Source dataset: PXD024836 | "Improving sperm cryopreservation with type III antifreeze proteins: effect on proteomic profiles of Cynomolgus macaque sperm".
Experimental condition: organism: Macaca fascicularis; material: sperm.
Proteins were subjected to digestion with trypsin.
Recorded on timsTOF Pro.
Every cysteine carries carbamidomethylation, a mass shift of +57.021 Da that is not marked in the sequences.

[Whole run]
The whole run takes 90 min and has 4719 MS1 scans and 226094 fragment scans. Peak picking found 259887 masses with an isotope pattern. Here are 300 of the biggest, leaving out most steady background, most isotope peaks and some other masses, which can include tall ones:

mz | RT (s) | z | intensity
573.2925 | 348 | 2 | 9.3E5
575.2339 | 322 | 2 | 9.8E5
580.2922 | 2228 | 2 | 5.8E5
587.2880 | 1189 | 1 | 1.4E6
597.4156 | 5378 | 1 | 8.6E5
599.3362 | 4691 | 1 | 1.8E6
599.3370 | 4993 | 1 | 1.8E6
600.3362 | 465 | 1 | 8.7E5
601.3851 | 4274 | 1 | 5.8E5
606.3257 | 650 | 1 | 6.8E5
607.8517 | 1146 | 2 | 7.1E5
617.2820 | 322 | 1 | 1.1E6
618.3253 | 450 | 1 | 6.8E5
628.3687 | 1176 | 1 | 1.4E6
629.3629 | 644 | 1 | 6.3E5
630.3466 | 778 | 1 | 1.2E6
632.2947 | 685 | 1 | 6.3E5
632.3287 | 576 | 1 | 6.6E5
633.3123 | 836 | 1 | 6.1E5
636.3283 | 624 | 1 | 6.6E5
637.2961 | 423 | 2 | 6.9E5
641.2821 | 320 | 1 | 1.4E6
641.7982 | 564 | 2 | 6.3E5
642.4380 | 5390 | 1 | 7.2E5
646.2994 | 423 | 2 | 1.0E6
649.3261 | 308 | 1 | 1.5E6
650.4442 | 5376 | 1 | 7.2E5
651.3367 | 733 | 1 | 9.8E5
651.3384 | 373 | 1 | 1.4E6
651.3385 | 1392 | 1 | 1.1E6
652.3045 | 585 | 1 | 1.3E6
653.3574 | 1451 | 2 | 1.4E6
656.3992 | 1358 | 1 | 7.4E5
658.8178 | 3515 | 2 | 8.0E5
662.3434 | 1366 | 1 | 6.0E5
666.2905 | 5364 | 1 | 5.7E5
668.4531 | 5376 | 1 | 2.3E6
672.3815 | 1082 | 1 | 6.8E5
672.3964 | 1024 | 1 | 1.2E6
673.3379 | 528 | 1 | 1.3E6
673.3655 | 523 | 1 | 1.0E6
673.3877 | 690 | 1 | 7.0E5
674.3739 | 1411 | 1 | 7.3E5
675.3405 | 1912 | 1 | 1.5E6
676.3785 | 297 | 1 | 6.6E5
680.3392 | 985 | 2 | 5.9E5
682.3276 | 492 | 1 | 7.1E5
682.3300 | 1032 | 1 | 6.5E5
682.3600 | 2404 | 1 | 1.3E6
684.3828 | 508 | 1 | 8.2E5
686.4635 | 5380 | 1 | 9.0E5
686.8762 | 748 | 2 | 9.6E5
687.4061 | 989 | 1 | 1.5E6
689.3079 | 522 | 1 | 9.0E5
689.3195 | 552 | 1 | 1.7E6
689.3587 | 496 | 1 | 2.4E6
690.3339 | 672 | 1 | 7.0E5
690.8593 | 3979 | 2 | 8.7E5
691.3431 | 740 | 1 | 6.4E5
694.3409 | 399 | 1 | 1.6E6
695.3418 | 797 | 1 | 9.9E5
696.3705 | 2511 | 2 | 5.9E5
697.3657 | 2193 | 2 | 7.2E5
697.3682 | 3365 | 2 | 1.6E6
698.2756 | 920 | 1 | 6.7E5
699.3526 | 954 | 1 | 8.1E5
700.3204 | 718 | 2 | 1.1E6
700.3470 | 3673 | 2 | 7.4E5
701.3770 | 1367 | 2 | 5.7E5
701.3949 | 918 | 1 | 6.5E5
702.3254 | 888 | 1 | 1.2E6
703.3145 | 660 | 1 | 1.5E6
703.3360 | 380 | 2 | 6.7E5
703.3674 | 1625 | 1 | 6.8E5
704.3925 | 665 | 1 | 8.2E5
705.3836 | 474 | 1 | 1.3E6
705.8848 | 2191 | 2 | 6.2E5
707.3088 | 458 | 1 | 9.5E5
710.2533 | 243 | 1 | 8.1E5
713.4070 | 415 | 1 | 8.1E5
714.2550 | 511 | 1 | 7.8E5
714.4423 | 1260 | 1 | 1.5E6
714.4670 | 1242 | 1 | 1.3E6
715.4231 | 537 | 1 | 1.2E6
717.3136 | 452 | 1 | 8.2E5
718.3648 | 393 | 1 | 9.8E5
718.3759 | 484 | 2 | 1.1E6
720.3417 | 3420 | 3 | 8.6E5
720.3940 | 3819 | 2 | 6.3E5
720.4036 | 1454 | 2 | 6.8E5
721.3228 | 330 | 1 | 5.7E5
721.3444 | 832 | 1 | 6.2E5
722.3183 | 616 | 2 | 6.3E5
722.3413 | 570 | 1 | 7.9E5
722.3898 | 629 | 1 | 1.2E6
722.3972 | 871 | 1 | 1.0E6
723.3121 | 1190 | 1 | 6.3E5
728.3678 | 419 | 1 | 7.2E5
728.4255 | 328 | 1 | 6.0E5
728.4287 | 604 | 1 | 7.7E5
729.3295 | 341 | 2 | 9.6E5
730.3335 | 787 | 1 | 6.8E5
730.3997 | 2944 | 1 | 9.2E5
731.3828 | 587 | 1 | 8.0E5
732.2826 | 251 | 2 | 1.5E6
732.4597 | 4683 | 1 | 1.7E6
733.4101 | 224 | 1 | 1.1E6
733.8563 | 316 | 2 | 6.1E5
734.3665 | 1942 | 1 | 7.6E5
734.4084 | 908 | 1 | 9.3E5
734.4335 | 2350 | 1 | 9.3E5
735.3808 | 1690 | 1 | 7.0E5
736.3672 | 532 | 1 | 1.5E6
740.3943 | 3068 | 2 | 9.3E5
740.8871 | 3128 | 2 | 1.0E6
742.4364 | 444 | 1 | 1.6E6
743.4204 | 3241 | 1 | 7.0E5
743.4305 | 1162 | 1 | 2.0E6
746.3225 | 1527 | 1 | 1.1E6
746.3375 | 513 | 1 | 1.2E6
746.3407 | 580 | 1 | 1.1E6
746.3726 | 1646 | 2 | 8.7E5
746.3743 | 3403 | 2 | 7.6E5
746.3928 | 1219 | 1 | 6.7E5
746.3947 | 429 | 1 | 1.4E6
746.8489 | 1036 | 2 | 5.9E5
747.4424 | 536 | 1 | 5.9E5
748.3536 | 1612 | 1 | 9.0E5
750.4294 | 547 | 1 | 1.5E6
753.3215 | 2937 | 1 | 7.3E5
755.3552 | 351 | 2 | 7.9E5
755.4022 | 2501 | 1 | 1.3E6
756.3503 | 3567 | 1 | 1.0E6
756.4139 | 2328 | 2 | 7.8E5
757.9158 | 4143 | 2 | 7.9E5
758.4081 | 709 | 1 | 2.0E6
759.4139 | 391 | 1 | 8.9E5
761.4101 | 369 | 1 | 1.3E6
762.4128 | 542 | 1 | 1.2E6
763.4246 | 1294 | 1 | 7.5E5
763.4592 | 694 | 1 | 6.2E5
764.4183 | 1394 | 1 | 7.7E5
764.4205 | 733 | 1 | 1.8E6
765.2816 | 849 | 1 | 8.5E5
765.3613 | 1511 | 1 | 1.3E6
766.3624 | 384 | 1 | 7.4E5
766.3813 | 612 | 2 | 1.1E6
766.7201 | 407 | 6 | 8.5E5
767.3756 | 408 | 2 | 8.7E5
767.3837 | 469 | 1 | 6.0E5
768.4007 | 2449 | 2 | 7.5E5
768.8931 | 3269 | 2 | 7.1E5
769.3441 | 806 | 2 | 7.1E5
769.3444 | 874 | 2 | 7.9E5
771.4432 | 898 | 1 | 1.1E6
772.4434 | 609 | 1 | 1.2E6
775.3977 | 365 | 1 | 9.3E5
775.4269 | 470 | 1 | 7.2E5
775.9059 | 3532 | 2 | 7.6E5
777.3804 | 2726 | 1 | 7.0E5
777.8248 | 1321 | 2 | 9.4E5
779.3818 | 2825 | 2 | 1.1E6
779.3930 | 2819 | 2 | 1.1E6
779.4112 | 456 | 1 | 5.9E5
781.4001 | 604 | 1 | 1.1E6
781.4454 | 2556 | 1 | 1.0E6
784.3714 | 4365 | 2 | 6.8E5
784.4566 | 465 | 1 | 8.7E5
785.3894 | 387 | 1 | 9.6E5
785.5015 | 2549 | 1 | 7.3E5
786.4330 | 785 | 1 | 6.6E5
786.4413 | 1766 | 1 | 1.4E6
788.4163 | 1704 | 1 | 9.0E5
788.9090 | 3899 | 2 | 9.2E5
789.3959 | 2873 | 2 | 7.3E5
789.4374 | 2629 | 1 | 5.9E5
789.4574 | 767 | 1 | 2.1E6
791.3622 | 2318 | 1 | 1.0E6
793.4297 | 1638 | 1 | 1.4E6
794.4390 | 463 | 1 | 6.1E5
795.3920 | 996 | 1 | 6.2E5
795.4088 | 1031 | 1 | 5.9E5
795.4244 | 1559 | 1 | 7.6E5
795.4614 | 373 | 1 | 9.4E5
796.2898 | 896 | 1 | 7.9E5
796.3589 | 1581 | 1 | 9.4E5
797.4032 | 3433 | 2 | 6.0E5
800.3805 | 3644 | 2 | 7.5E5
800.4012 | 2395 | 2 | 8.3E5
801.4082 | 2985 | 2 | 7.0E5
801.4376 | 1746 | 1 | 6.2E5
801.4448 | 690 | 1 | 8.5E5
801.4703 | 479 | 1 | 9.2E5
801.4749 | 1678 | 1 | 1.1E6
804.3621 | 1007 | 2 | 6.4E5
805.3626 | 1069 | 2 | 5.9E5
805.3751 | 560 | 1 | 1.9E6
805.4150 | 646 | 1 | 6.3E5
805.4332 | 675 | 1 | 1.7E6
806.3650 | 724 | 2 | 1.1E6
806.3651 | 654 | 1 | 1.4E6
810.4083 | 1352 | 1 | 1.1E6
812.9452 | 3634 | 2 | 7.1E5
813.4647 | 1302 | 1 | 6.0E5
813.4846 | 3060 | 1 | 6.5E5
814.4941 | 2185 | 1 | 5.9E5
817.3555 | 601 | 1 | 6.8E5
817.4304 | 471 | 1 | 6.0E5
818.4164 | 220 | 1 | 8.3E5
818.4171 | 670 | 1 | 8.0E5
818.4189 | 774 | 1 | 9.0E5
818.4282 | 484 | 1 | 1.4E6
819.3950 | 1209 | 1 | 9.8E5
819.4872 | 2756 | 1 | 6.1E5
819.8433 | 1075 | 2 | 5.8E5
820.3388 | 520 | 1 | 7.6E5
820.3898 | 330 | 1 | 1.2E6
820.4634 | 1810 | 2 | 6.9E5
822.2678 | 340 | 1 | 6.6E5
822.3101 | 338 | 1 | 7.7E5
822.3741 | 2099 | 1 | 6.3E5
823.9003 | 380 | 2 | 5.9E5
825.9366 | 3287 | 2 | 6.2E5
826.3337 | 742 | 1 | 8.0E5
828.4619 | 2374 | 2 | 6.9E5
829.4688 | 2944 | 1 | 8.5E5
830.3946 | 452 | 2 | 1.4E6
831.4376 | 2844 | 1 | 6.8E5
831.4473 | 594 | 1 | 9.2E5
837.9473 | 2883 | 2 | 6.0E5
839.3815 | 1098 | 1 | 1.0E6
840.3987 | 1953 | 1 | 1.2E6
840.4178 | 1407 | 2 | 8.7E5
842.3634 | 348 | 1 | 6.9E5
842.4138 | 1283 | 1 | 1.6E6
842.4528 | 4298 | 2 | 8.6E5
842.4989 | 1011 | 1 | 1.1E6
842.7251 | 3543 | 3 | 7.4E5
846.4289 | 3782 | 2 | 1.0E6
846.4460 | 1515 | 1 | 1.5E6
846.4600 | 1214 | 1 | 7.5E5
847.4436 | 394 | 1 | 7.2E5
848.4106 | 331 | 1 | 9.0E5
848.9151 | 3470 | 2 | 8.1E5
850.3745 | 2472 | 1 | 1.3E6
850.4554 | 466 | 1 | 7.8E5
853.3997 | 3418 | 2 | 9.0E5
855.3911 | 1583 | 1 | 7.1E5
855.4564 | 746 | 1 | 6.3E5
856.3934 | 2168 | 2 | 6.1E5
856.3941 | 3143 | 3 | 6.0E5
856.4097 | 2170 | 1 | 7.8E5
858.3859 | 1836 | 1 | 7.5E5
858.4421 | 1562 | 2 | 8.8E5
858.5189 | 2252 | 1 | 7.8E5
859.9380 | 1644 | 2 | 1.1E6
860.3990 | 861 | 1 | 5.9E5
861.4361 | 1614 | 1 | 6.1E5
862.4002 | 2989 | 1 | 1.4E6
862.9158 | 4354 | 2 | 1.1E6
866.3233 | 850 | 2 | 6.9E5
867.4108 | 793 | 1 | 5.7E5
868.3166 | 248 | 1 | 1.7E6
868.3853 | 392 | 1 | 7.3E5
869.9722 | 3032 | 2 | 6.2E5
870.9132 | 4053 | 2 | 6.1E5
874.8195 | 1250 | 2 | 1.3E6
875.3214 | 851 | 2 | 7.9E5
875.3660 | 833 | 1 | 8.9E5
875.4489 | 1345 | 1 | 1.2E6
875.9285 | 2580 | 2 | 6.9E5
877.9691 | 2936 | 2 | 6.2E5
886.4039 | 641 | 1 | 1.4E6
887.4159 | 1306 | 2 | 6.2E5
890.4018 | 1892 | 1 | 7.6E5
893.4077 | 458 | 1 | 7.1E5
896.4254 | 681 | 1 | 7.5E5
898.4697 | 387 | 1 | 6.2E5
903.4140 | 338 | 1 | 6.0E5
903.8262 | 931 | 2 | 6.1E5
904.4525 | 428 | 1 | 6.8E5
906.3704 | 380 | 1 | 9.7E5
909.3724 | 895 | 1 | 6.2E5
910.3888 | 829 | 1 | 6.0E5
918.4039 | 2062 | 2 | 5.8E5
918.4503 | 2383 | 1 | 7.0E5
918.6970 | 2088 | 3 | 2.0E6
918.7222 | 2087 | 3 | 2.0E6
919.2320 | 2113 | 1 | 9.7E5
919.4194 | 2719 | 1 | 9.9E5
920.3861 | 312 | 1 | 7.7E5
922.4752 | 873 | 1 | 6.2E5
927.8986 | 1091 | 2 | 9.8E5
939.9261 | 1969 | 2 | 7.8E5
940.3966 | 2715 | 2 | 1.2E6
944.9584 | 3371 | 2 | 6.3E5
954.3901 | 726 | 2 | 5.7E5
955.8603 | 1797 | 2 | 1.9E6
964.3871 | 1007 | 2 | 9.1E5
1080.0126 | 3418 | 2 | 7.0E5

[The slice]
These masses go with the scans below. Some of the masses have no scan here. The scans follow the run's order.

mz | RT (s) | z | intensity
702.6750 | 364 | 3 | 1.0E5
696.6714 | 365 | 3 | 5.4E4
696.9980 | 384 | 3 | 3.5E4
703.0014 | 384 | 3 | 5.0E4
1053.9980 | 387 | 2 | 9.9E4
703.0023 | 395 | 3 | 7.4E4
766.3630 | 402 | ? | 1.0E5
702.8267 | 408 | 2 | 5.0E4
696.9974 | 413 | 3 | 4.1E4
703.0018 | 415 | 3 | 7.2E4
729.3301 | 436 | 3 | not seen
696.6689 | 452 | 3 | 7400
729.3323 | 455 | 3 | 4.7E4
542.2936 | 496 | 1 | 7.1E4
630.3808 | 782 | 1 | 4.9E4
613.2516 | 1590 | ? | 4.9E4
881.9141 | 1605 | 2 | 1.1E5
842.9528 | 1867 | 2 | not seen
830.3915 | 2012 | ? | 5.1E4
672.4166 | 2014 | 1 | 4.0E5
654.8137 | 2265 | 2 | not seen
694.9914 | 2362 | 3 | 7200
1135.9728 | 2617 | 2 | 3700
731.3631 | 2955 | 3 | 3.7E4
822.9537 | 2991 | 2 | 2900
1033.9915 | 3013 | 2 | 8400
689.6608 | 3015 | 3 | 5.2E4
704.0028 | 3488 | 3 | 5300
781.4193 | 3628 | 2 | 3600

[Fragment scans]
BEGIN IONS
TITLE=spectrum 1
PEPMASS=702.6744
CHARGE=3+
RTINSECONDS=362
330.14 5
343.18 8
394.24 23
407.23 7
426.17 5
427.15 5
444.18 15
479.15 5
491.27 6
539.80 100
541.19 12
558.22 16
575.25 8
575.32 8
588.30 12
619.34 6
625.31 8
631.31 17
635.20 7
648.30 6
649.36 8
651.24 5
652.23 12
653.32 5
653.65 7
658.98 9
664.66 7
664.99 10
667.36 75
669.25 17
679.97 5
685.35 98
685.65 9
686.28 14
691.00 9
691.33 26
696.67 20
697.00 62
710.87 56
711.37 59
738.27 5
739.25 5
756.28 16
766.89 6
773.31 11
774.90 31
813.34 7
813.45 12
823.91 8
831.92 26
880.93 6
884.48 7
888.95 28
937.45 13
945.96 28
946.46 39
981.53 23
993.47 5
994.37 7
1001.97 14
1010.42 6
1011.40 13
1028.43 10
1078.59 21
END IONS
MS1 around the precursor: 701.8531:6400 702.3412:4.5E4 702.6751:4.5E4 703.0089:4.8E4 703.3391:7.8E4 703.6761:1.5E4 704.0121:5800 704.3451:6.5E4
Marked peaks:
539.80	y10^2
685.35	y6
667.36	y13^2
697.00	parent-17^3
711.37	y14^2 M+1
710.87	y14^2
946.46	y18^2 M+1
774.90	y15^2
888.95	y17^2
945.96	y18^2
831.92	y16^2
981.53	y9
394.24	int(PPAK)
1078.59	y10
696.67	parent-18^3
669.25	b6-17
558.22	b5
756.28	b7-17
444.18	b4
686.28	b6
937.45	y18-17^2
1011.40	b10-17
588.30	y5
541.19	b5-17
813.45	y7
773.31	b7
664.99	y19^3 M+1
1028.43	b10
343.18	y6^2
575.32	y11^2
407.23	y7^2
884.48	y8
664.66	y19^3
491.27	y9^2
1010.42	b10-18
427.15	b4-17
426.17	b4-18
330.14	b3
Top candidate: NTNNNQSPSAPPAKPPSTQR
Confidence: very strong

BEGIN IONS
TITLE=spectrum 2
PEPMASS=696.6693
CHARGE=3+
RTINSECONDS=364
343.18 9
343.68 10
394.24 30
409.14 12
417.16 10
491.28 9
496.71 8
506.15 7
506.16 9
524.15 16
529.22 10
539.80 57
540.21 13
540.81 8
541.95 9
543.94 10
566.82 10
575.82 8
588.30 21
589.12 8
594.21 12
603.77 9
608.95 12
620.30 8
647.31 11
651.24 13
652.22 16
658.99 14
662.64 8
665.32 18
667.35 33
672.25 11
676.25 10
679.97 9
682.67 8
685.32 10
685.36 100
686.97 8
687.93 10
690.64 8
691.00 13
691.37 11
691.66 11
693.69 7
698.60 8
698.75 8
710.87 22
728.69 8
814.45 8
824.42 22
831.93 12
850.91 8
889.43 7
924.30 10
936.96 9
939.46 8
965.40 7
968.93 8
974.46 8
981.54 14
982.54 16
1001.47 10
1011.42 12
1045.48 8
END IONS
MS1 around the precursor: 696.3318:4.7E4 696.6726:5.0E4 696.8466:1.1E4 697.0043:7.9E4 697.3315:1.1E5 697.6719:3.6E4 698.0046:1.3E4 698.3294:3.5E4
Marked peaks:
685.36	y6
539.80	y10^2
667.35	y13^2
394.24	int(PPAK)
710.87	y14^2
588.30	y5
982.54	y9 M+1
981.54	y9
691.00	parent-17^3
651.24	b6-17
540.21	b5
409.14	b4-17
831.93	y16^2
343.18	y6^2
491.28	y9^2
936.96	y18-18^2
Top candidate: NT[-18.0106]NNNQSPSAPPAKPPSTQR
Confidence: very weak

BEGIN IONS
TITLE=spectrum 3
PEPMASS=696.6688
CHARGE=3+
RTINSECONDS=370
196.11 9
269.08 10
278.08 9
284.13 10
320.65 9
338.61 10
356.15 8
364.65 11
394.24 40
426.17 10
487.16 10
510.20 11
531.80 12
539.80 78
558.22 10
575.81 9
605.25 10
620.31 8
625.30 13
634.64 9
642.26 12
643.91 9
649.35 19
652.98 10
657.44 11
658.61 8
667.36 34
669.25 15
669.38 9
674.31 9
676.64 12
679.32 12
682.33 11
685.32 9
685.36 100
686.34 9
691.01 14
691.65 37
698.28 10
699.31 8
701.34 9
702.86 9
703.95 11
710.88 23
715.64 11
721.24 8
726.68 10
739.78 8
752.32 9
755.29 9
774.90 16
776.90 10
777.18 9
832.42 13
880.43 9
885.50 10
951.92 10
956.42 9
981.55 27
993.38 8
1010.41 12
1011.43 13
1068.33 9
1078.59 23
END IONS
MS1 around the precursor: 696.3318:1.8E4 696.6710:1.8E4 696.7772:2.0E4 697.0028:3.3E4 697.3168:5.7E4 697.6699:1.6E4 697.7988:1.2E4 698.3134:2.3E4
Marked peaks:
685.36	y6
539.80	y10^2
394.24	int(PPAK)
667.36	y13^2
981.55	y9
710.88	y14^2
1078.59	y10
774.90	y15^2
691.01	parent-17^3
1010.41	b10
284.13	a3
426.17	b4
755.29	b7
880.43	y17-17^2
993.38	b10-17
Top candidate: NT[-18.0106]NNNQSPSAPPAKPPSTQR
Confidence: very weak

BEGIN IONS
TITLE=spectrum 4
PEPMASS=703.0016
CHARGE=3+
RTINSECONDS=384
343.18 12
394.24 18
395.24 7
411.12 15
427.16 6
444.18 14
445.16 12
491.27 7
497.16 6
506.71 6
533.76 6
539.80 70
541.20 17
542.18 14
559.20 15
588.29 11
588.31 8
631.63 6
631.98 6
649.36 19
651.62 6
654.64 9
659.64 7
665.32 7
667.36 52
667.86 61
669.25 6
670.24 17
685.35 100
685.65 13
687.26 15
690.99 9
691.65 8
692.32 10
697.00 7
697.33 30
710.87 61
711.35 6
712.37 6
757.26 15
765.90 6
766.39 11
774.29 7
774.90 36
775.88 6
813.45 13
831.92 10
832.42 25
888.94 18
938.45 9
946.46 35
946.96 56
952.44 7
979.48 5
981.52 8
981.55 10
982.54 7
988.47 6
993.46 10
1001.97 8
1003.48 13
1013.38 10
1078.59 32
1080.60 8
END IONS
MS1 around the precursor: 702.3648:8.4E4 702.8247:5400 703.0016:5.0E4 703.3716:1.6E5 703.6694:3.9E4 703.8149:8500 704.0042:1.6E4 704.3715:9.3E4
Marked peaks:
685.35	y6
539.80	y10^2
710.87	y14^2
667.86	y13^2 M+1
667.36	y13^2
774.90	y15^2
1078.59	y10
697.33	parent-17^3
394.24	int(PPAK)
888.94	y17^2
541.20	b5-18
670.24	b6-17
687.26	b6
559.20	b5
757.26	b7-17
444.18	int(TNNN)
542.18	b5-17
813.45	y7
445.16	b4
343.18	y6^2
766.39	y15-17^2
831.92	y16^2
588.31	y5
774.29	b7
491.27	y9^2
697.00	parent-18^3
669.25	b6-18
765.90	y15-18^2
Top candidate: N[+0.9840]TNNNQSPSAPPAKPPSTQR
Confidence: weak
Other candidates: NTN[+0.9840]NNQSPSAPPAKPPSTQR (weak)
Localization is not certain.

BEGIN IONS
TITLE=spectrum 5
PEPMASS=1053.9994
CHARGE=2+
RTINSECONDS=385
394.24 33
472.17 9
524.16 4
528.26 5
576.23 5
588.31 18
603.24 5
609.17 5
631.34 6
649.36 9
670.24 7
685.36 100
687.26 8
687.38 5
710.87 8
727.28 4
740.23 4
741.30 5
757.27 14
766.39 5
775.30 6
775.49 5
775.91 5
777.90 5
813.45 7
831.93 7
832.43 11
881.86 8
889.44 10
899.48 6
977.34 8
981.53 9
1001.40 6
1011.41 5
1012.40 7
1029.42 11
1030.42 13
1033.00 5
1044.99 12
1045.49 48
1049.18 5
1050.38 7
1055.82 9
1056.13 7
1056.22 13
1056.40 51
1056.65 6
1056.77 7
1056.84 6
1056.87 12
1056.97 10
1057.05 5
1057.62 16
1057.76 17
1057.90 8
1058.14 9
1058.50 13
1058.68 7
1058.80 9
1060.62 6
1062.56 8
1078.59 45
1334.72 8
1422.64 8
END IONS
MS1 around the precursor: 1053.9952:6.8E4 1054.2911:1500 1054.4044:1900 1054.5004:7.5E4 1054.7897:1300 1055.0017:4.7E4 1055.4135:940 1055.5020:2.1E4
Relative to scan 1, the neutral mass is about 0.98 Da heavier. Recurring here: that scan's y5, y6, y7, y9, y10, y14^2 and y16^2. Moved by the same mass, divided by the ion's charge: scan 1's b6 to 687.26, b10 to 1029.42, y17^2 to 889.44.
Marked peaks:
685.36	y6
1045.49	parent-17^2
1078.59	y10
394.24	int(PPAK)
588.31	y5
757.27	b7-17
1030.42	b10 M+1
1044.99	parent-18^2
832.43	y16^2 M+1
1029.42	b10
889.44	y17^2
981.53	y9
687.26	b6
710.87	y14^2
1422.64	b14
670.24	b6-17
1012.40	b10-17
813.45	y7
831.93	y16^2
766.39	y15-17^2
1011.41	b10-18
Top candidate: NTNN[+0.9840]NQSPSAPPAKPPSTQR
Confidence: weak
Other candidates: NTNNNQ[+0.9840]SPSAPPAKPPSTQR (very weak); N[+0.9840]TNNNQSPSAPPAKPPSTQR (very weak); NTNNN[+0.9840]QSPSAPPAKPPSTQR (very weak)
Localization is not certain.

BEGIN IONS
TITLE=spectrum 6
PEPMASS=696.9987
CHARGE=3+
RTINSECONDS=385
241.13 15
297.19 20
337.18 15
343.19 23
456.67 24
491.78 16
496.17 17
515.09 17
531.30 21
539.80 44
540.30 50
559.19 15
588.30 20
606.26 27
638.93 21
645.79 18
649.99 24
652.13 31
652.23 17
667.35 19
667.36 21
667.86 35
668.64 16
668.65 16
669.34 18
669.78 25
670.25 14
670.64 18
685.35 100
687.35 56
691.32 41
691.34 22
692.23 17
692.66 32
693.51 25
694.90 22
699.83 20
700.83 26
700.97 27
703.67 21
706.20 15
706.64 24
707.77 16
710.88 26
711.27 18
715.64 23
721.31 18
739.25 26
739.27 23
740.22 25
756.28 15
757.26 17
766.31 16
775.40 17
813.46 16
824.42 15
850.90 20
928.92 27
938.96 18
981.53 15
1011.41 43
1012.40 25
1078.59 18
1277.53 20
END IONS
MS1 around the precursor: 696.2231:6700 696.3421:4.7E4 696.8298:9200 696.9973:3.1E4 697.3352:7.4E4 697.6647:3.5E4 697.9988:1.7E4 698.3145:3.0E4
Marked peaks:
685.35	y6
540.30	y10^2 M+1
539.80	y10^2
1011.41	b10
710.88	y14^2
343.19	y6^2
739.27	b7-17
691.34	parent-17^3
667.36	y13^2
531.30	y10-17^2
297.19	int(PAK)
588.30	y5
667.35	y6-18
1078.59	y10
652.23	b6-17
813.46	y7
981.53	y9
337.18	int(APPA)
756.28	b7
Top candidate: NTNN[-17.0265]NQSPSAPPAKPPSTQR
Confidence: very weak
Other candidates: NTN[-17.0265]NNQSPSAPPAKPPSTQR (very weak); NTNNN[-17.0265]QSPSAPPAKPPSTQR (very weak); N[-17.0265]TNNNQSPSAPPAKPPSTQR (very weak)
Localization is not certain.

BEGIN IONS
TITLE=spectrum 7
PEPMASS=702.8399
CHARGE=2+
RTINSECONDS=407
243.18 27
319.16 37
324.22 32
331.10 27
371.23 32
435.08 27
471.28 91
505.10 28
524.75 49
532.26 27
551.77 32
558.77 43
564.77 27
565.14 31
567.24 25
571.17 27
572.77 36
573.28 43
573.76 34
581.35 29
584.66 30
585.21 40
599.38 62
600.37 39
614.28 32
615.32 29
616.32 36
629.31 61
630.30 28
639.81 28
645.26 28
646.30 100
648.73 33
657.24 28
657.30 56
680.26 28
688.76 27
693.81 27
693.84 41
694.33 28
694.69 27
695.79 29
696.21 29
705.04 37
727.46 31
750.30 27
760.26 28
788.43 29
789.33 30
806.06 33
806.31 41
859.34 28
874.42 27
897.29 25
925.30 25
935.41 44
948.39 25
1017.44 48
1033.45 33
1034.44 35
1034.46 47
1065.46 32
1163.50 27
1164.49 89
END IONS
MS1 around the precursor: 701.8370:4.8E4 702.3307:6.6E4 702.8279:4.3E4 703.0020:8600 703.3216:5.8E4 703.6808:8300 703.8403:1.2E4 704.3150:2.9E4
Marked peaks:
646.30	y10^2
471.28	y4
599.38	y5
629.31	b10^2
1017.44	y8-17
1034.46	y8
693.84	parent-18^2
806.31	b6
572.77	b9^2
324.22	int(PLL)
371.23	b3
581.35	y5-18
694.33	parent-17^2
874.42	y7
1163.50	y9
Top candidate: LKECCDKPLLE
Confidence: very strong

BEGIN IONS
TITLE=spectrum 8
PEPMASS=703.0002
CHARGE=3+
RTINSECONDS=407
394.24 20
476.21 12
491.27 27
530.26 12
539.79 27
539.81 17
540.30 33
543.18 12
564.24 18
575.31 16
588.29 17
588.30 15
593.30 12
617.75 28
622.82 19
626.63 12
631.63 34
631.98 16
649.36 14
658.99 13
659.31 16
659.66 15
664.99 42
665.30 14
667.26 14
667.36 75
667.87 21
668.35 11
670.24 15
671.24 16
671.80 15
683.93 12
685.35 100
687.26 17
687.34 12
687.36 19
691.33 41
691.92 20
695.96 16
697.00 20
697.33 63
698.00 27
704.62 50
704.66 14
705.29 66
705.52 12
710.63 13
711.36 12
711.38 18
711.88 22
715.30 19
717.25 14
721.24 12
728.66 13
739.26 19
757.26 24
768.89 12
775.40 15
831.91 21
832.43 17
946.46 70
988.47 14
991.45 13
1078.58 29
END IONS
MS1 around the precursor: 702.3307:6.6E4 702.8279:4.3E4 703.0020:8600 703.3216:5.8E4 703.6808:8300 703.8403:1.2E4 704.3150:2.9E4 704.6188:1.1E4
Marked peaks:
685.35	y6
667.36	y13^2
946.46	y18^2
697.33	parent-17^3
664.99	y19^3
1078.58	y10
491.27	y4
757.26	b7-17
831.91	y16^2
697.00	parent-18^3
687.26	b6
539.81	y10^2
575.31	y11^2
588.30	y5
670.24	b6-17
988.47	y19-17^2
Top candidate: NTNN[+0.9840]NQSPSAPPAKPPSTQR
Confidence: very weak
Other candidates: NTNNNQ[+0.9840]SPSAPPAKPPSTQR (very weak); NTN[+0.9840]NNQSPSAPPAKPPSTQR (very weak); NTNNN[+0.9840]QSPSAPPAKPPSTQR (very weak)
Localization is not certain.

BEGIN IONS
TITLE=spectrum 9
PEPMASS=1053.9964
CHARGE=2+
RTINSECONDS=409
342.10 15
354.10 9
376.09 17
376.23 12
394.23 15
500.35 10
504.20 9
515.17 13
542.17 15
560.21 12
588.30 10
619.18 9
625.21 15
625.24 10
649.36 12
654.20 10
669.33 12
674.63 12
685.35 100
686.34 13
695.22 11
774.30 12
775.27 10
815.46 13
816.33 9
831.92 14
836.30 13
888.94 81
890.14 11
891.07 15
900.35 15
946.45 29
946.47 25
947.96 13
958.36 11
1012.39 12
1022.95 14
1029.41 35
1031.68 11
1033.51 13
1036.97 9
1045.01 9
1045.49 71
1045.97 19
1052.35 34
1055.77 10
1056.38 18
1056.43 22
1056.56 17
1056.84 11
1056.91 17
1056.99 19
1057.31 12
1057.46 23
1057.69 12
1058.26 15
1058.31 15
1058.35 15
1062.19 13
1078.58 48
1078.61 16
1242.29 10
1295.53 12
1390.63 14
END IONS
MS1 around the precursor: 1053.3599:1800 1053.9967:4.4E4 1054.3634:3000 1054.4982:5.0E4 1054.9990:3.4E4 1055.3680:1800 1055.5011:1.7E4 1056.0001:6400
Relative to scan 1, this peptide measures about 0.98 Da heavier. The peaks in common include scan 1's y5, y6, y16^2 and y17^2. Moved by the same mass, divided by the ion's charge: scan 1's b7 to 774.30, b10 to 1029.41, y18^2 to 946.47.
Marked peaks:
685.35	y6
888.94	y17^2
1045.49	parent-17^2
1029.41	b10
946.47	y18^2
1078.61	y10
542.17	b5-17
831.92	y16^2
1012.39	b10-17
774.30	b7
958.36	b9
588.30	y5
1045.01	parent-18^2
Top candidate: NTN[+0.9840]NNQSPSAPPAKPPSTQR
Confidence: weak
Other candidates: NTNN[+0.9840]NQSPSAPPAKPPSTQR (very weak)
Localization is not certain.

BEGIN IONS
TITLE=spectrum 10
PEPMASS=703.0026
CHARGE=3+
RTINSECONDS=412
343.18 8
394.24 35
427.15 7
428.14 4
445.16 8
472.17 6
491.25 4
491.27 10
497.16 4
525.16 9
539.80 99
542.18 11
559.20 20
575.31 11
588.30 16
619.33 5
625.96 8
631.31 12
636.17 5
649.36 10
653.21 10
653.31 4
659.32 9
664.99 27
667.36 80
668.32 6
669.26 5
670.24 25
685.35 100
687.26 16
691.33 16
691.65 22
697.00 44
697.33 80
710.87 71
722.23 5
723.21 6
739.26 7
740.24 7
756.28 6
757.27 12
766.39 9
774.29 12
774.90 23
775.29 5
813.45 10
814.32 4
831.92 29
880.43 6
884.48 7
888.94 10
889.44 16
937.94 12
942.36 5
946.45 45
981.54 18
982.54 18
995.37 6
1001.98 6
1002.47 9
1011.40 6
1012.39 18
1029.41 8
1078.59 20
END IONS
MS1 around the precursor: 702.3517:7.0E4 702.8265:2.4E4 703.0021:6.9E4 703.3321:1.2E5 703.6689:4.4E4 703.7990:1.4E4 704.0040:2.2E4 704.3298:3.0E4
Compared with scan 1, the neutral mass is about 0.98 Da heavier. The peaks in common include that scan's y10, y10^2, y11^2, y13^2, y14^2, y15^2, y16^2 and y17^2. Shifted by that mass: that scan's b4 to 445.16, b5 to 559.20, b6 to 687.26, b7 to 774.29, b10 to 1029.41.
Marked peaks:
685.35	y6
539.80	y10^2
667.36	y13^2
697.33	parent-17^3
710.87	y14^2
946.45	y18^2
697.00	parent-18^3
394.24	int(PPAK)
831.92	y16^2
664.99	y19^3
670.24	b6-17
774.90	y15^2
559.20	b5
1078.59	y10
982.54	y9 M+1
981.54	y9
1012.39	b10-17
687.26	b6
588.30	y5
889.44	y17^2 M+1
757.27	b7-17
631.31	y18^3
774.29	b7
937.94	y18-17^2
542.18	b5-17
575.31	y11^2
813.45	y7
888.94	y17^2
491.27	y9^2
766.39	y15-17^2
343.18	y6^2
445.16	b4
1029.41	b10
884.48	y8
427.15	b4-18
1011.40	b10-18
880.43	y17-17^2
756.28	b7-18
472.17	int(N[+0.9840]NNQ)
428.14	b4-17
491.25	y4
Top candidate: NTN[+0.9840]NNQSPSAPPAKPPSTQR
Confidence: weak
Other candidates: N[+0.9840]TNNNQSPSAPPAKPPSTQR (very weak); NTNN[+0.9840]NQSPSAPPAKPPSTQR (very weak)
Localization is not certain.

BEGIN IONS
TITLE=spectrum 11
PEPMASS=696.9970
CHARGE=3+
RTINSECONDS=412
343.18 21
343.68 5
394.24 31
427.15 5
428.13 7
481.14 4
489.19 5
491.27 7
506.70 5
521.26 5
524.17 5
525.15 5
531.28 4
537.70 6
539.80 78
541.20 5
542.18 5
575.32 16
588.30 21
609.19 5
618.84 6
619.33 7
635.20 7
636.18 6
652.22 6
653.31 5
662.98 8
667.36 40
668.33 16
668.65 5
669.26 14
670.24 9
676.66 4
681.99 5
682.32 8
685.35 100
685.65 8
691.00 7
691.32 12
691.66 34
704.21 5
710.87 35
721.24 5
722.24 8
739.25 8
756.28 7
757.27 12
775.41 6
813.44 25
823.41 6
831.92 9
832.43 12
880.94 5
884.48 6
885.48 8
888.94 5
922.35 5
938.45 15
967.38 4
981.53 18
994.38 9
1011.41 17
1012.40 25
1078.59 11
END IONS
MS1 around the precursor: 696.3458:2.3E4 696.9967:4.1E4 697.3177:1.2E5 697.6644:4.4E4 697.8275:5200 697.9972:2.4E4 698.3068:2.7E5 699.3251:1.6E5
Marked peaks:
685.35	y6
539.80	y10^2
667.36	y13^2
710.87	y14^2
394.24	int(PPAK)
813.44	y7
588.30	y5
343.18	y6^2
981.53	y9
1011.41	b10
668.33	y6-17
575.32	y11^2
669.26	b6
691.32	parent-17^3
832.43	y16^2 M+1
1078.59	y10
831.92	y16^2
994.38	b10-17
739.25	b7-17
756.28	b7
691.00	parent-18^3
491.27	y9^2
884.48	y8
652.22	b6-17
618.84	y12^2
823.41	y16-17^2
427.15	b4
541.20	b5
922.35	b9-18
524.17	b5-17
521.26	int(PSAPPA)
888.94	y17^2
531.28	y10-17^2
Top candidate: NTN[-17.0265]NNQSPSAPPAKPPSTQR
Confidence: very weak
Other candidates: N[-17.0265]TNNNQSPSAPPAKPPSTQR (very weak); NTNNN[-17.0265]QSPSAPPAKPPSTQR (very weak)
Localization is not certain.

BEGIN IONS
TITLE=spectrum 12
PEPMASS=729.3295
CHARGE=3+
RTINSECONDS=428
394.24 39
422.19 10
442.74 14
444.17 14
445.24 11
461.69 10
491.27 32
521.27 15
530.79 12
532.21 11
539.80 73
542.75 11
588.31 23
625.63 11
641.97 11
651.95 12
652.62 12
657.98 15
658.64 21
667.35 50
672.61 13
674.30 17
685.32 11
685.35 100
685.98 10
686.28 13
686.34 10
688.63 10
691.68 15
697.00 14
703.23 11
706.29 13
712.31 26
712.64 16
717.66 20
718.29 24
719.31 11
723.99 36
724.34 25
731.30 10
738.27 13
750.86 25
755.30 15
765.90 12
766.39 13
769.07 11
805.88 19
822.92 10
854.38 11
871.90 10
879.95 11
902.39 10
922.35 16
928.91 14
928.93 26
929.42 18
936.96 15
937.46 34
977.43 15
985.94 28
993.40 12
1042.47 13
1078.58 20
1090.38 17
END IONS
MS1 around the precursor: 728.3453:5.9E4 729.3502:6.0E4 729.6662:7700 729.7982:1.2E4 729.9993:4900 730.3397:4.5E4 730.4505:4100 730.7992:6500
Compared with scan 1, the neutral mass is about 79.97 Da heavier. Shared peaks include scan 1's b4, b6, y5, y6, y9^2, y10, y10^2 and y13^2. Shifted by that mass, divided by the ion's charge: that scan's y14^2 to 750.86, y16^2 to 871.90, y17^2 to 928.93, y18^2 to 985.94.
Marked peaks:
685.35	y6
539.80	y10^2
667.35	y13^2
394.24	int(PPAK)
491.27	y9^2
985.94	y18^2
928.93	y17^2
750.86	y14^2
588.31	y5
1078.58	y10
805.88	y15-18^2
1090.38	b10-18
977.43	y18-17^2
755.30	b7-98
936.96	y18-98^2
444.17	b4
442.74	y8^2
686.28	b6
766.39	y15-98^2 M+1
530.79	y10-18^2
765.90	y15-98^2
879.95	y17-98^2
822.92	y16-98^2
871.90	y16^2
Top candidate: NTNNNQS[+79.9663]PSAPPAKPPSTQR
Confidence: very strong

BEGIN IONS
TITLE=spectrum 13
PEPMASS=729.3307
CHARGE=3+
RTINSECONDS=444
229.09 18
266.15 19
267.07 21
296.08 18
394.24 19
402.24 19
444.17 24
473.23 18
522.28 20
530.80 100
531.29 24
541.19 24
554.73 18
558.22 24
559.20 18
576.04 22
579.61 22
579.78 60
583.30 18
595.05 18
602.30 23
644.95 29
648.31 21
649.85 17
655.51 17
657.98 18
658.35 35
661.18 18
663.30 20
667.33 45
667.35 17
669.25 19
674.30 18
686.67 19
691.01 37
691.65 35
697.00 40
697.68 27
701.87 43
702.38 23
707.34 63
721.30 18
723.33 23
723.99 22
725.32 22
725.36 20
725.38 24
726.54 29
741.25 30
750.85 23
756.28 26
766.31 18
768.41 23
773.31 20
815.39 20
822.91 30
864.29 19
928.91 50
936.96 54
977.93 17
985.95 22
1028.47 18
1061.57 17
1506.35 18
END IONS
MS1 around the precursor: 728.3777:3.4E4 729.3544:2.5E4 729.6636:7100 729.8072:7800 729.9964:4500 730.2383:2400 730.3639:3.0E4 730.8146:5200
The same precursor as scan 12 and at about the same time. A modification may sit on another residue here, which would move the fragments between the two sites. The peaks in common include scan 12's b4, y14^2, y17^2 and y18^2.
Marked peaks:
530.80	y10-98^2
707.34	y13^2
579.78	y10^2
936.96	y18-98^2
928.91	y17^2
701.87	y14-98^2
658.35	y13-98^2
822.91	y16-98^2
756.28	b7-17
444.17	b4
541.19	b5-17
558.22	b5
723.33	parent-18^3
750.85	y14^2
985.95	y18^2
773.31	b7
669.25	b6-17
394.24	int(PPAK)
473.23	y4-98
667.35	y6-98
Top candidate: NTNNNQSPSAPPAKPPS[+79.9663]TQR
Confidence: moderate
Other candidates: NTNNNQSPSAPPAKPPST[+79.9663]QR (very weak)
Localization is not certain.

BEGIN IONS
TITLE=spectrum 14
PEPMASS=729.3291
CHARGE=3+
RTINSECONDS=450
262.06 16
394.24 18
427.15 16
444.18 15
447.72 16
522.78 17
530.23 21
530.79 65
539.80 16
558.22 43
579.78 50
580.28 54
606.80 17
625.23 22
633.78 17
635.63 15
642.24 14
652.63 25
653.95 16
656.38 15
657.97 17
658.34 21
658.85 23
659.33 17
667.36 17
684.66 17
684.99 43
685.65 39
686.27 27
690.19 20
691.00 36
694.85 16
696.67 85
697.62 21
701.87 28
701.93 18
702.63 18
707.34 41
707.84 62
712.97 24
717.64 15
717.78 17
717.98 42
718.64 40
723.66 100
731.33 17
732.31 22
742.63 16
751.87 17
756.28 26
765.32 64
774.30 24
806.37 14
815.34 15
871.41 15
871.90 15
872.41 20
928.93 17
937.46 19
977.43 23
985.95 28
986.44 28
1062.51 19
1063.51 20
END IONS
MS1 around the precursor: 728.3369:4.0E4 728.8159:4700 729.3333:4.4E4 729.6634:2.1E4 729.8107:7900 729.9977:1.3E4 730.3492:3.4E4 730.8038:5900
The same precursor as scan 12 and at about the same time. A modification may sit on another residue here, which would move the fragments between the two sites. The peaks in common include that scan's b4, b6, y16^2, y17^2 and y18^2.
Marked peaks:
723.66	parent-17^3
696.67	parent-98^3
530.79	y10-98^2
765.32	y6
707.84	y13^2 M+1
580.28	y10^2 M+1
579.78	y10^2
558.22	b5
707.34	y13^2
701.87	y14-98^2
985.95	y18^2
686.27	b6
756.28	b7-17
977.43	y18-17^2
658.34	y13-98^2
394.24	int(PPAK)
606.80	y11-17^2
928.93	y17^2
667.36	y6-98
427.15	b4-17
444.18	b4
871.90	y16^2
806.37	y15-17^2
Top candidate: NTNNNQSPSAPPAKPPS[+79.9663]TQR
Confidence: moderate
Other candidates: NTNNNQSPSAPPAKPPST[+79.9663]QR (very weak)
Localization is not certain.

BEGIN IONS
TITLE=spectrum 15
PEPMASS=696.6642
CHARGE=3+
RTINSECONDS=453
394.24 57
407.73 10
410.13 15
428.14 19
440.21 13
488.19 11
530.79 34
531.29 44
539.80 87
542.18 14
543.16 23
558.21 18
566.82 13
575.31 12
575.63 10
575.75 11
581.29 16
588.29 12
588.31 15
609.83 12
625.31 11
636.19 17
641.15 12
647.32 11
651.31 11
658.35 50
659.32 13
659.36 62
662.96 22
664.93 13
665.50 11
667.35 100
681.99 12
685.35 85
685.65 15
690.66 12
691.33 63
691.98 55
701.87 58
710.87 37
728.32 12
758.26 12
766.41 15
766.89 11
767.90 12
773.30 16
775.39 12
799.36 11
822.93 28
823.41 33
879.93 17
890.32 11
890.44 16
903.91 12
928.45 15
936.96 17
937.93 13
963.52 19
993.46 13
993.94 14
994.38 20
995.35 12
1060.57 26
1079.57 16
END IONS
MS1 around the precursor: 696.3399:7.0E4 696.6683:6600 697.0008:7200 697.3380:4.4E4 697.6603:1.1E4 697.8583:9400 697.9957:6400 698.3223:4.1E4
Marked peaks:
667.35	y6
701.87	y14^2
394.24	int(PPAK)
658.35	y13^2
531.29	y10^2 M+1
530.79	y10^2
822.93	y16^2
1060.57	y10
963.52	y9
558.21	b5
879.93	y17^2
936.96	y18^2
773.30	b7
928.45	y18-17^2
690.66	parent-18^3
609.83	y12^2
Top candidate: NTNNNQSPSAPPAKPPST[-18.0106]QR
Confidence: very weak
Other candidates: NTNNNQSPSAPPAKPPS[-18.0106]TQR (very weak); NTNNNQSPS[-18.0106]APPAKPPSTQR (very weak)
Localization is not certain.

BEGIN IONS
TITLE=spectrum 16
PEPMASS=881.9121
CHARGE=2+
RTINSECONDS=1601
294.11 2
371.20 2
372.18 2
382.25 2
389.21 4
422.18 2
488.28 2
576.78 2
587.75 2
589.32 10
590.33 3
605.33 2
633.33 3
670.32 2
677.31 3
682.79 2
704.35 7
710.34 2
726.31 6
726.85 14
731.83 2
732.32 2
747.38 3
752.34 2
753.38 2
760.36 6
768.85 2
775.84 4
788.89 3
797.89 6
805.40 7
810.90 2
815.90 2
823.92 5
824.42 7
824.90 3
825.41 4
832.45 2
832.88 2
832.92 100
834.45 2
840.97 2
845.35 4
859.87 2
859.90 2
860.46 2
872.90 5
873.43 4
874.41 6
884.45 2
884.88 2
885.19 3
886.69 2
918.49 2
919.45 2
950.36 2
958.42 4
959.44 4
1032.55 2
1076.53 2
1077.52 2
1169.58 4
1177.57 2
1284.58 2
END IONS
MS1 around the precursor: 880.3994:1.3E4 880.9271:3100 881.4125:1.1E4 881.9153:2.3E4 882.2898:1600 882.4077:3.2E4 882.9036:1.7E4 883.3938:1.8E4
Marked peaks: none
Top candidate: unidentified

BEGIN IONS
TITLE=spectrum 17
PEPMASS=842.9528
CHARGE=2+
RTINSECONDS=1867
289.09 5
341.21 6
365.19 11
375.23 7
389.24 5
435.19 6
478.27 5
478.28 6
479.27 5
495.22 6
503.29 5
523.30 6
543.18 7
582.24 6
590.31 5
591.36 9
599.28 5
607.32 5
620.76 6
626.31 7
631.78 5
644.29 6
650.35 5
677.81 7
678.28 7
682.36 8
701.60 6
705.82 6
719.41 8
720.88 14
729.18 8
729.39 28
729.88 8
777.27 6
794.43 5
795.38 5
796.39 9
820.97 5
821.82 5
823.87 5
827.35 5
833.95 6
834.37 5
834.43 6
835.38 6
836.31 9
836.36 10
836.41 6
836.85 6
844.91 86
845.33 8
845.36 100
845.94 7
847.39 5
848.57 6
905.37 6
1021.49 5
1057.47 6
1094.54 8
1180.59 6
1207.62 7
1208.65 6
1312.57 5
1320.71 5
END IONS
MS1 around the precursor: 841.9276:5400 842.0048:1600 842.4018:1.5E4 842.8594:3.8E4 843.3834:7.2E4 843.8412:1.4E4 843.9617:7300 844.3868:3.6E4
Marked peaks:
729.39	y12^2
720.88	y12-17^2
365.19	b3
591.36	b5
719.41	b6
1094.54	y9
375.23	y3
1207.62	y10
834.43	parent-17^2
833.95	parent-18^2
503.29	y4
478.27	b4
1320.71	y11
Top candidate: VQHLLQNTFTQISR
Confidence: strong

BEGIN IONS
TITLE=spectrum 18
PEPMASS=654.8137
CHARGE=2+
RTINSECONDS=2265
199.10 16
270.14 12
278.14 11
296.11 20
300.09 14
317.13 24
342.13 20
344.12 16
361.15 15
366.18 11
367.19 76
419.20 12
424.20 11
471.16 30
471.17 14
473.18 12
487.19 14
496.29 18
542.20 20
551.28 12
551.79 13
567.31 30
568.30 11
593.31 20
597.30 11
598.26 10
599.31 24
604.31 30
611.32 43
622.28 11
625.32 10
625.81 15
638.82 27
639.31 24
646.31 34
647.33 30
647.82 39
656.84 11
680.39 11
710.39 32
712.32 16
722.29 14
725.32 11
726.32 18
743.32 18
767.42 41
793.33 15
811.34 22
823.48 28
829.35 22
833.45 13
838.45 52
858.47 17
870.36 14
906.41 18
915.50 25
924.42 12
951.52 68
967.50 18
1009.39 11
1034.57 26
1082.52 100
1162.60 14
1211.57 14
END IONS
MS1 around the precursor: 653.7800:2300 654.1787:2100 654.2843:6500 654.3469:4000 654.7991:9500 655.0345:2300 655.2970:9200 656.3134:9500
Marked peaks:
1082.52	y10
367.19	y3
838.45	y8
767.42	y7
646.31	parent-17^2
567.31	y5
829.35	b8
811.34	b8-18
342.13	b3
542.20	b5
967.50	y9
1211.57	y11
471.17	b4
924.42	b9-18
680.39	y6
Top candidate: PEDEASLSLYGK
Confidence: very strong

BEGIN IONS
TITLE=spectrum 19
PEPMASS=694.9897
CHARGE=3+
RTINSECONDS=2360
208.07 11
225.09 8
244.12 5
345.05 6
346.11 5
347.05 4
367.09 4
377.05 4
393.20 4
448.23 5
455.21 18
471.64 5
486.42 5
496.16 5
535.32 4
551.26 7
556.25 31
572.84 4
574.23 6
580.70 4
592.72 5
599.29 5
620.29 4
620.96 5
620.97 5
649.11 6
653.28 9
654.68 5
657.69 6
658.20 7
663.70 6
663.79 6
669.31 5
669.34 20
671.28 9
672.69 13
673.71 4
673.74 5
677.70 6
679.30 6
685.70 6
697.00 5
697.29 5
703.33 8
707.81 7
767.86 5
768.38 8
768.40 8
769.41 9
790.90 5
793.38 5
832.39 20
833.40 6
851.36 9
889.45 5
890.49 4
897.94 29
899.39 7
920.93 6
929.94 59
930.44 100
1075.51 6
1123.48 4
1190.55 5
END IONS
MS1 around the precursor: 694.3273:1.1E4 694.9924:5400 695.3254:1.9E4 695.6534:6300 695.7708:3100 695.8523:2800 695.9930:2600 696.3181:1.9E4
Marked peaks:
930.44	y15^2 M+1
929.94	y15^2
556.25	y4
897.94	y15-64^2
832.39	y6
669.34	y5
455.21	int(PLDE)
671.28	int(PLDESE)
225.09	b2
1075.51	y8
920.93	y15-18^2
679.30	b6
620.29	y15^3
1123.48	b10
Top candidate: SHPLDESEIDKYLYAM[+15.9949]R
Confidence: strong

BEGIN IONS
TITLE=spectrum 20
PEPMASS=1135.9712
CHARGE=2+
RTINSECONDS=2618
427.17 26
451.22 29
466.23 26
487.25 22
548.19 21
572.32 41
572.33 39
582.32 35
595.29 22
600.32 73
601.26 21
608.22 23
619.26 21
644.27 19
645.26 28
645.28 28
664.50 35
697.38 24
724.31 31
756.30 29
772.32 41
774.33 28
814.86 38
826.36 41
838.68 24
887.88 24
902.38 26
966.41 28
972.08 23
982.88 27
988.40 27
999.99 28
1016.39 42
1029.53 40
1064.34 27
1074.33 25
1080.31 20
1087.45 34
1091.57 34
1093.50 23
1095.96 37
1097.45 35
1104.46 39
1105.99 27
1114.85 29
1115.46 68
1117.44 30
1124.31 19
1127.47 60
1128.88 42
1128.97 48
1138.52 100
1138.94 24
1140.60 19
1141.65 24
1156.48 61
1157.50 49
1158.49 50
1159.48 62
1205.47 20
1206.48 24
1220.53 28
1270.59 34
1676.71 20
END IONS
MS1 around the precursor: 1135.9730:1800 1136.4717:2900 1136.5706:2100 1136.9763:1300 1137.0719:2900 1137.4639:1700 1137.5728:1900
Marked peaks:
1115.46	b9
1156.48	y9
1127.47	parent-17^2
1016.39	b8
772.32	b6
1097.45	b9-18
724.31	y5
988.40	a8
466.23	y3
887.88	y14^2
595.29	y4
1676.71	b14
644.27	b5
Top candidate: FDAYFQEDVPM[+15.9949]STEEQYR
Confidence: strong

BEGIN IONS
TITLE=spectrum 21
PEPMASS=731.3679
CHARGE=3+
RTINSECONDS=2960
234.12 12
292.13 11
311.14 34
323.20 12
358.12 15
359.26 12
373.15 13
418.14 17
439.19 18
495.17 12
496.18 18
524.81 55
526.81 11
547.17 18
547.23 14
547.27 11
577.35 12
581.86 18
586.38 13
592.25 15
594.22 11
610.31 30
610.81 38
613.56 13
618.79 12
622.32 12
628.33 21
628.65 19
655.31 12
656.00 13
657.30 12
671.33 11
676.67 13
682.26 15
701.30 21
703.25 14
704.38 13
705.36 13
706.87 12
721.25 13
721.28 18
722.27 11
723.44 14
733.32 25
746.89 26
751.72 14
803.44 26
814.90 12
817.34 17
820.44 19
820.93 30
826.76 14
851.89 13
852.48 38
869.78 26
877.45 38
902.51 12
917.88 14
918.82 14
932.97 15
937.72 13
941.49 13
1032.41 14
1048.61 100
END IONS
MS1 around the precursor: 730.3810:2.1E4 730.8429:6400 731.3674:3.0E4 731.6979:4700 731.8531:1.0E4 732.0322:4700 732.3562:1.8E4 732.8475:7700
Marked peaks:
1048.61	y9
524.81	y9^2
877.45	y15^2
852.48	y7
311.14	b2
746.89	y13^2
820.44	y14^2
439.19	b3
932.97	y16-17^2
723.44	y6
586.38	y5
941.49	y16^2
359.26	y3
Top candidate: FYQNFSDEIPVEHQVLVK
Confidence: strong

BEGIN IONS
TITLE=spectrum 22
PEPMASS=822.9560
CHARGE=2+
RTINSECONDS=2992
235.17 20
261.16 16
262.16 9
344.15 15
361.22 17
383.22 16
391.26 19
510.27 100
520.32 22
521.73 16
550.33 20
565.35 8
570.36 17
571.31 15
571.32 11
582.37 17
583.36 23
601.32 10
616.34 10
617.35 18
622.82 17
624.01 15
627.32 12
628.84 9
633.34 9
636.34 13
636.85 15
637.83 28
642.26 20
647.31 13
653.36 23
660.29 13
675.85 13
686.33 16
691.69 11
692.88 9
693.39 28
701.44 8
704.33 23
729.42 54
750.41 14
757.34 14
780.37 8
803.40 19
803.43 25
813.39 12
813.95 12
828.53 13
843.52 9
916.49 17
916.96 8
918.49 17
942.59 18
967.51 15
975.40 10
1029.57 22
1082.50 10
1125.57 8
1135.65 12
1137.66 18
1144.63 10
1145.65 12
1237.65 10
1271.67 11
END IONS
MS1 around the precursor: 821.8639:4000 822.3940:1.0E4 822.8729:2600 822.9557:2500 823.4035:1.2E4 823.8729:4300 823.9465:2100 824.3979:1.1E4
Marked peaks:
510.27	y4
729.42	b6
803.43	y7
704.33	y6
1029.57	y9
916.49	y8
686.33	y6-18
261.16	b2
647.31	y5
636.34	y11^2
1135.65	b10
813.95	parent-18^2
1271.67	y11
616.34	b5
692.88	y12^2
Top candidate: FLLQNLLVGHPEHK
Confidence: very strong

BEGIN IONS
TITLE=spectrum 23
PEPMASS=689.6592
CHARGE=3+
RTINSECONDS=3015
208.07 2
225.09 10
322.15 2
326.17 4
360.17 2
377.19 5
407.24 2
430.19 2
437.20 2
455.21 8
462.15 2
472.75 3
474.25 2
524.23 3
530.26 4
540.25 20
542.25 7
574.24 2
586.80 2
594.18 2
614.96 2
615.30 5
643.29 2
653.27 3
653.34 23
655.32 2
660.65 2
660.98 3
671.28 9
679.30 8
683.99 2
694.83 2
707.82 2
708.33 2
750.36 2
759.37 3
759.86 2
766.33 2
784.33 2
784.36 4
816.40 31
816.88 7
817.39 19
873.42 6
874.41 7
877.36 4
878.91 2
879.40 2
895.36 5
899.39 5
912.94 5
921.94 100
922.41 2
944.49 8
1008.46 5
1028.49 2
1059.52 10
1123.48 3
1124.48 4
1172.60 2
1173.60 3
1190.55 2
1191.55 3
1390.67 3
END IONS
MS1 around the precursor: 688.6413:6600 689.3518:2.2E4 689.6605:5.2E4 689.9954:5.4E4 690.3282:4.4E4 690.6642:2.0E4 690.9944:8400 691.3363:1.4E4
Relative to scan 19, this peptide measures about 15.99 Da lighter. Shared peaks include scan 19's b2, b6 and b10. Moved by the same mass, divided by the ion's charge: scan 19's y4 to 540.25, y5 to 653.34, y6 to 816.40, y8 to 1059.52, y15^2 to 921.94.
Marked peaks:
921.94	y15^2
816.40	y6
653.34	y5
540.25	y4
1059.52	y8
225.09	b2
671.28	int(PLDESE)
679.30	b6
455.21	int(PLDE)
944.49	y7
816.88	y13^2
873.42	y14^2
895.36	b8
912.94	y15-18^2
377.19	y3
1008.46	b9
1124.48	b10 M+1
877.36	b8-18
326.17	int(PLD)
530.26	y8^2
660.98	y16^3 M+1
759.37	y12^2
1123.48	b10
472.75	y7^2
1173.60	y9 M+1
586.80	y9^2
660.65	y16^3
683.99	parent-17^3
766.33	b7
750.36	y12-18^2
1172.60	y9
708.33	b12^2 M+1
360.17	y3-17
707.82	b12^2
322.15	b3
Top candidate: SHPLDESEIDKYLYAMR
Confidence: very strong

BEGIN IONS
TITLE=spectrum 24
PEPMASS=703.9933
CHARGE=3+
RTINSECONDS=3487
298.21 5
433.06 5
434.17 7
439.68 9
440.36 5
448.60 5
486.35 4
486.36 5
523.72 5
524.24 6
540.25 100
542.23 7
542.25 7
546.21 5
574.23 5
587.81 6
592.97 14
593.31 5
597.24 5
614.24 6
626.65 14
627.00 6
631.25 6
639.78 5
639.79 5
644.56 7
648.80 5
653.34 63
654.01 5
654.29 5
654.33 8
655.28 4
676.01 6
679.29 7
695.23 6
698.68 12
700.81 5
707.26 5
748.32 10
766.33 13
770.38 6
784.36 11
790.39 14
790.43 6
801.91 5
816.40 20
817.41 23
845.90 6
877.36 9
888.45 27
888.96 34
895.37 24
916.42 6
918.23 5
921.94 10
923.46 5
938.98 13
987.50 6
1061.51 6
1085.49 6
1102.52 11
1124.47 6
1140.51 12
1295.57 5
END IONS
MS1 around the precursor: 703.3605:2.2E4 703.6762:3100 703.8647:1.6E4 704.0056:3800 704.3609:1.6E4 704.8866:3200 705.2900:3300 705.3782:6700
Marked peaks:
540.25	y4
653.34	y5
895.37	b8
816.40	y6
766.33	b7
1102.52	y8
748.32	b7-18
877.36	b8-18
679.29	b6
987.50	y7
1085.49	y8-17
Top candidate: SHPLDESEIDK[+43.0058]YLYAMR
Confidence: weak

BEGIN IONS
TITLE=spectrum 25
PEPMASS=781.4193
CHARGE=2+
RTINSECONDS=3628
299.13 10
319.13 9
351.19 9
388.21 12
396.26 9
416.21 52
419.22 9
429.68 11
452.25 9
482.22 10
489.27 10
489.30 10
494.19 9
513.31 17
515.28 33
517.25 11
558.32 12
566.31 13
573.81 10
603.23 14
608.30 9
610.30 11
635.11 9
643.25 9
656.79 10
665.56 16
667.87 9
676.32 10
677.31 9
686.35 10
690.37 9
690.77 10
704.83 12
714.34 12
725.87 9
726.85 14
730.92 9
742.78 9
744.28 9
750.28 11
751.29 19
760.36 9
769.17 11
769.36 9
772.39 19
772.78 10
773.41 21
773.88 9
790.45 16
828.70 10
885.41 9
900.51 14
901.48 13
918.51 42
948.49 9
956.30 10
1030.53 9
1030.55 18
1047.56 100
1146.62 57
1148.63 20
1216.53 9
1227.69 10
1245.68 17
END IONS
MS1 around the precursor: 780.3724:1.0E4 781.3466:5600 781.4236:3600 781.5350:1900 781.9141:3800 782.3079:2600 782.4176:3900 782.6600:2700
Marked peaks:
1047.56	y10
1146.62	y11
416.21	b4
515.28	b5
573.81	y11^2
1030.53	y10-17
948.49	y9
Top candidate: TKEGVVQSVTSVAEK
Confidence: weak

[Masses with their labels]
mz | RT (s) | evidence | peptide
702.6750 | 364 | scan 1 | NTNNNQSPSAPPAKPPSTQR
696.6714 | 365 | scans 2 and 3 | NT[-18.0106]NNNQSPSAPPAKPPSTQR (only a guess)
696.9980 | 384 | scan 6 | NTNN[-17.0265]NQSPSAPPAKPPSTQR (only a guess)
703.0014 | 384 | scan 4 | N[+0.9840]TNNNQSPSAPPAKPPSTQR (site uncertain)
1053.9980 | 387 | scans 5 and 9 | NTN[+0.9840]NNQSPSAPPAKPPSTQR (uncertain)
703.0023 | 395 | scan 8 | NTNN[+0.9840]NQSPSAPPAKPPSTQR (site uncertain)
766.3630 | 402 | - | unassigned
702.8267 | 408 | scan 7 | LKECCDKPLLE
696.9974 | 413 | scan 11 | NTN[-17.0265]NNQSPSAPPAKPPSTQR (only a guess)
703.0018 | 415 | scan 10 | NTN[+0.9840]NNQSPSAPPAKPPSTQR (site uncertain)
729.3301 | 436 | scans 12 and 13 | NTNNNQS[+79.9663]PSAPPAKPPSTQR
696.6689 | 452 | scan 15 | NTNNNQSPSAPPAKPPST[-18.0106]QR (only a guess)
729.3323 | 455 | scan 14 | NTNNNQSPSAPPAKPPS[+79.9663]TQR (site uncertain)
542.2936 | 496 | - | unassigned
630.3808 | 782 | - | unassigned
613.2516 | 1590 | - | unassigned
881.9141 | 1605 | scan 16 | unassigned
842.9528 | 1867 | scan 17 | VQHLLQNTFTQISR
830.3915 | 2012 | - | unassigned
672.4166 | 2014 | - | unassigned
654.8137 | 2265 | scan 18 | PEDEASLSLYGK
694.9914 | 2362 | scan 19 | SHPLDESEIDKYLYAM[+15.9949]R
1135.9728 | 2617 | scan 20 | FDAYFQEDVPM[+15.9949]STEEQYR
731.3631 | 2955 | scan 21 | FYQNFSDEIPVEHQVLVK
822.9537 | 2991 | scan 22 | FLLQNLLVGHPEHK
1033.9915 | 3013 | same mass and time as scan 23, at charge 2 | SHPLDESEIDKYLYAMR
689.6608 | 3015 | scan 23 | SHPLDESEIDKYLYAMR
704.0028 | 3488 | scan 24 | SHPLDESEIDK[+43.0058]YLYAMR (only a guess)
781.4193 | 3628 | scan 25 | TKEGVVQSVTSVAEK (uncertain)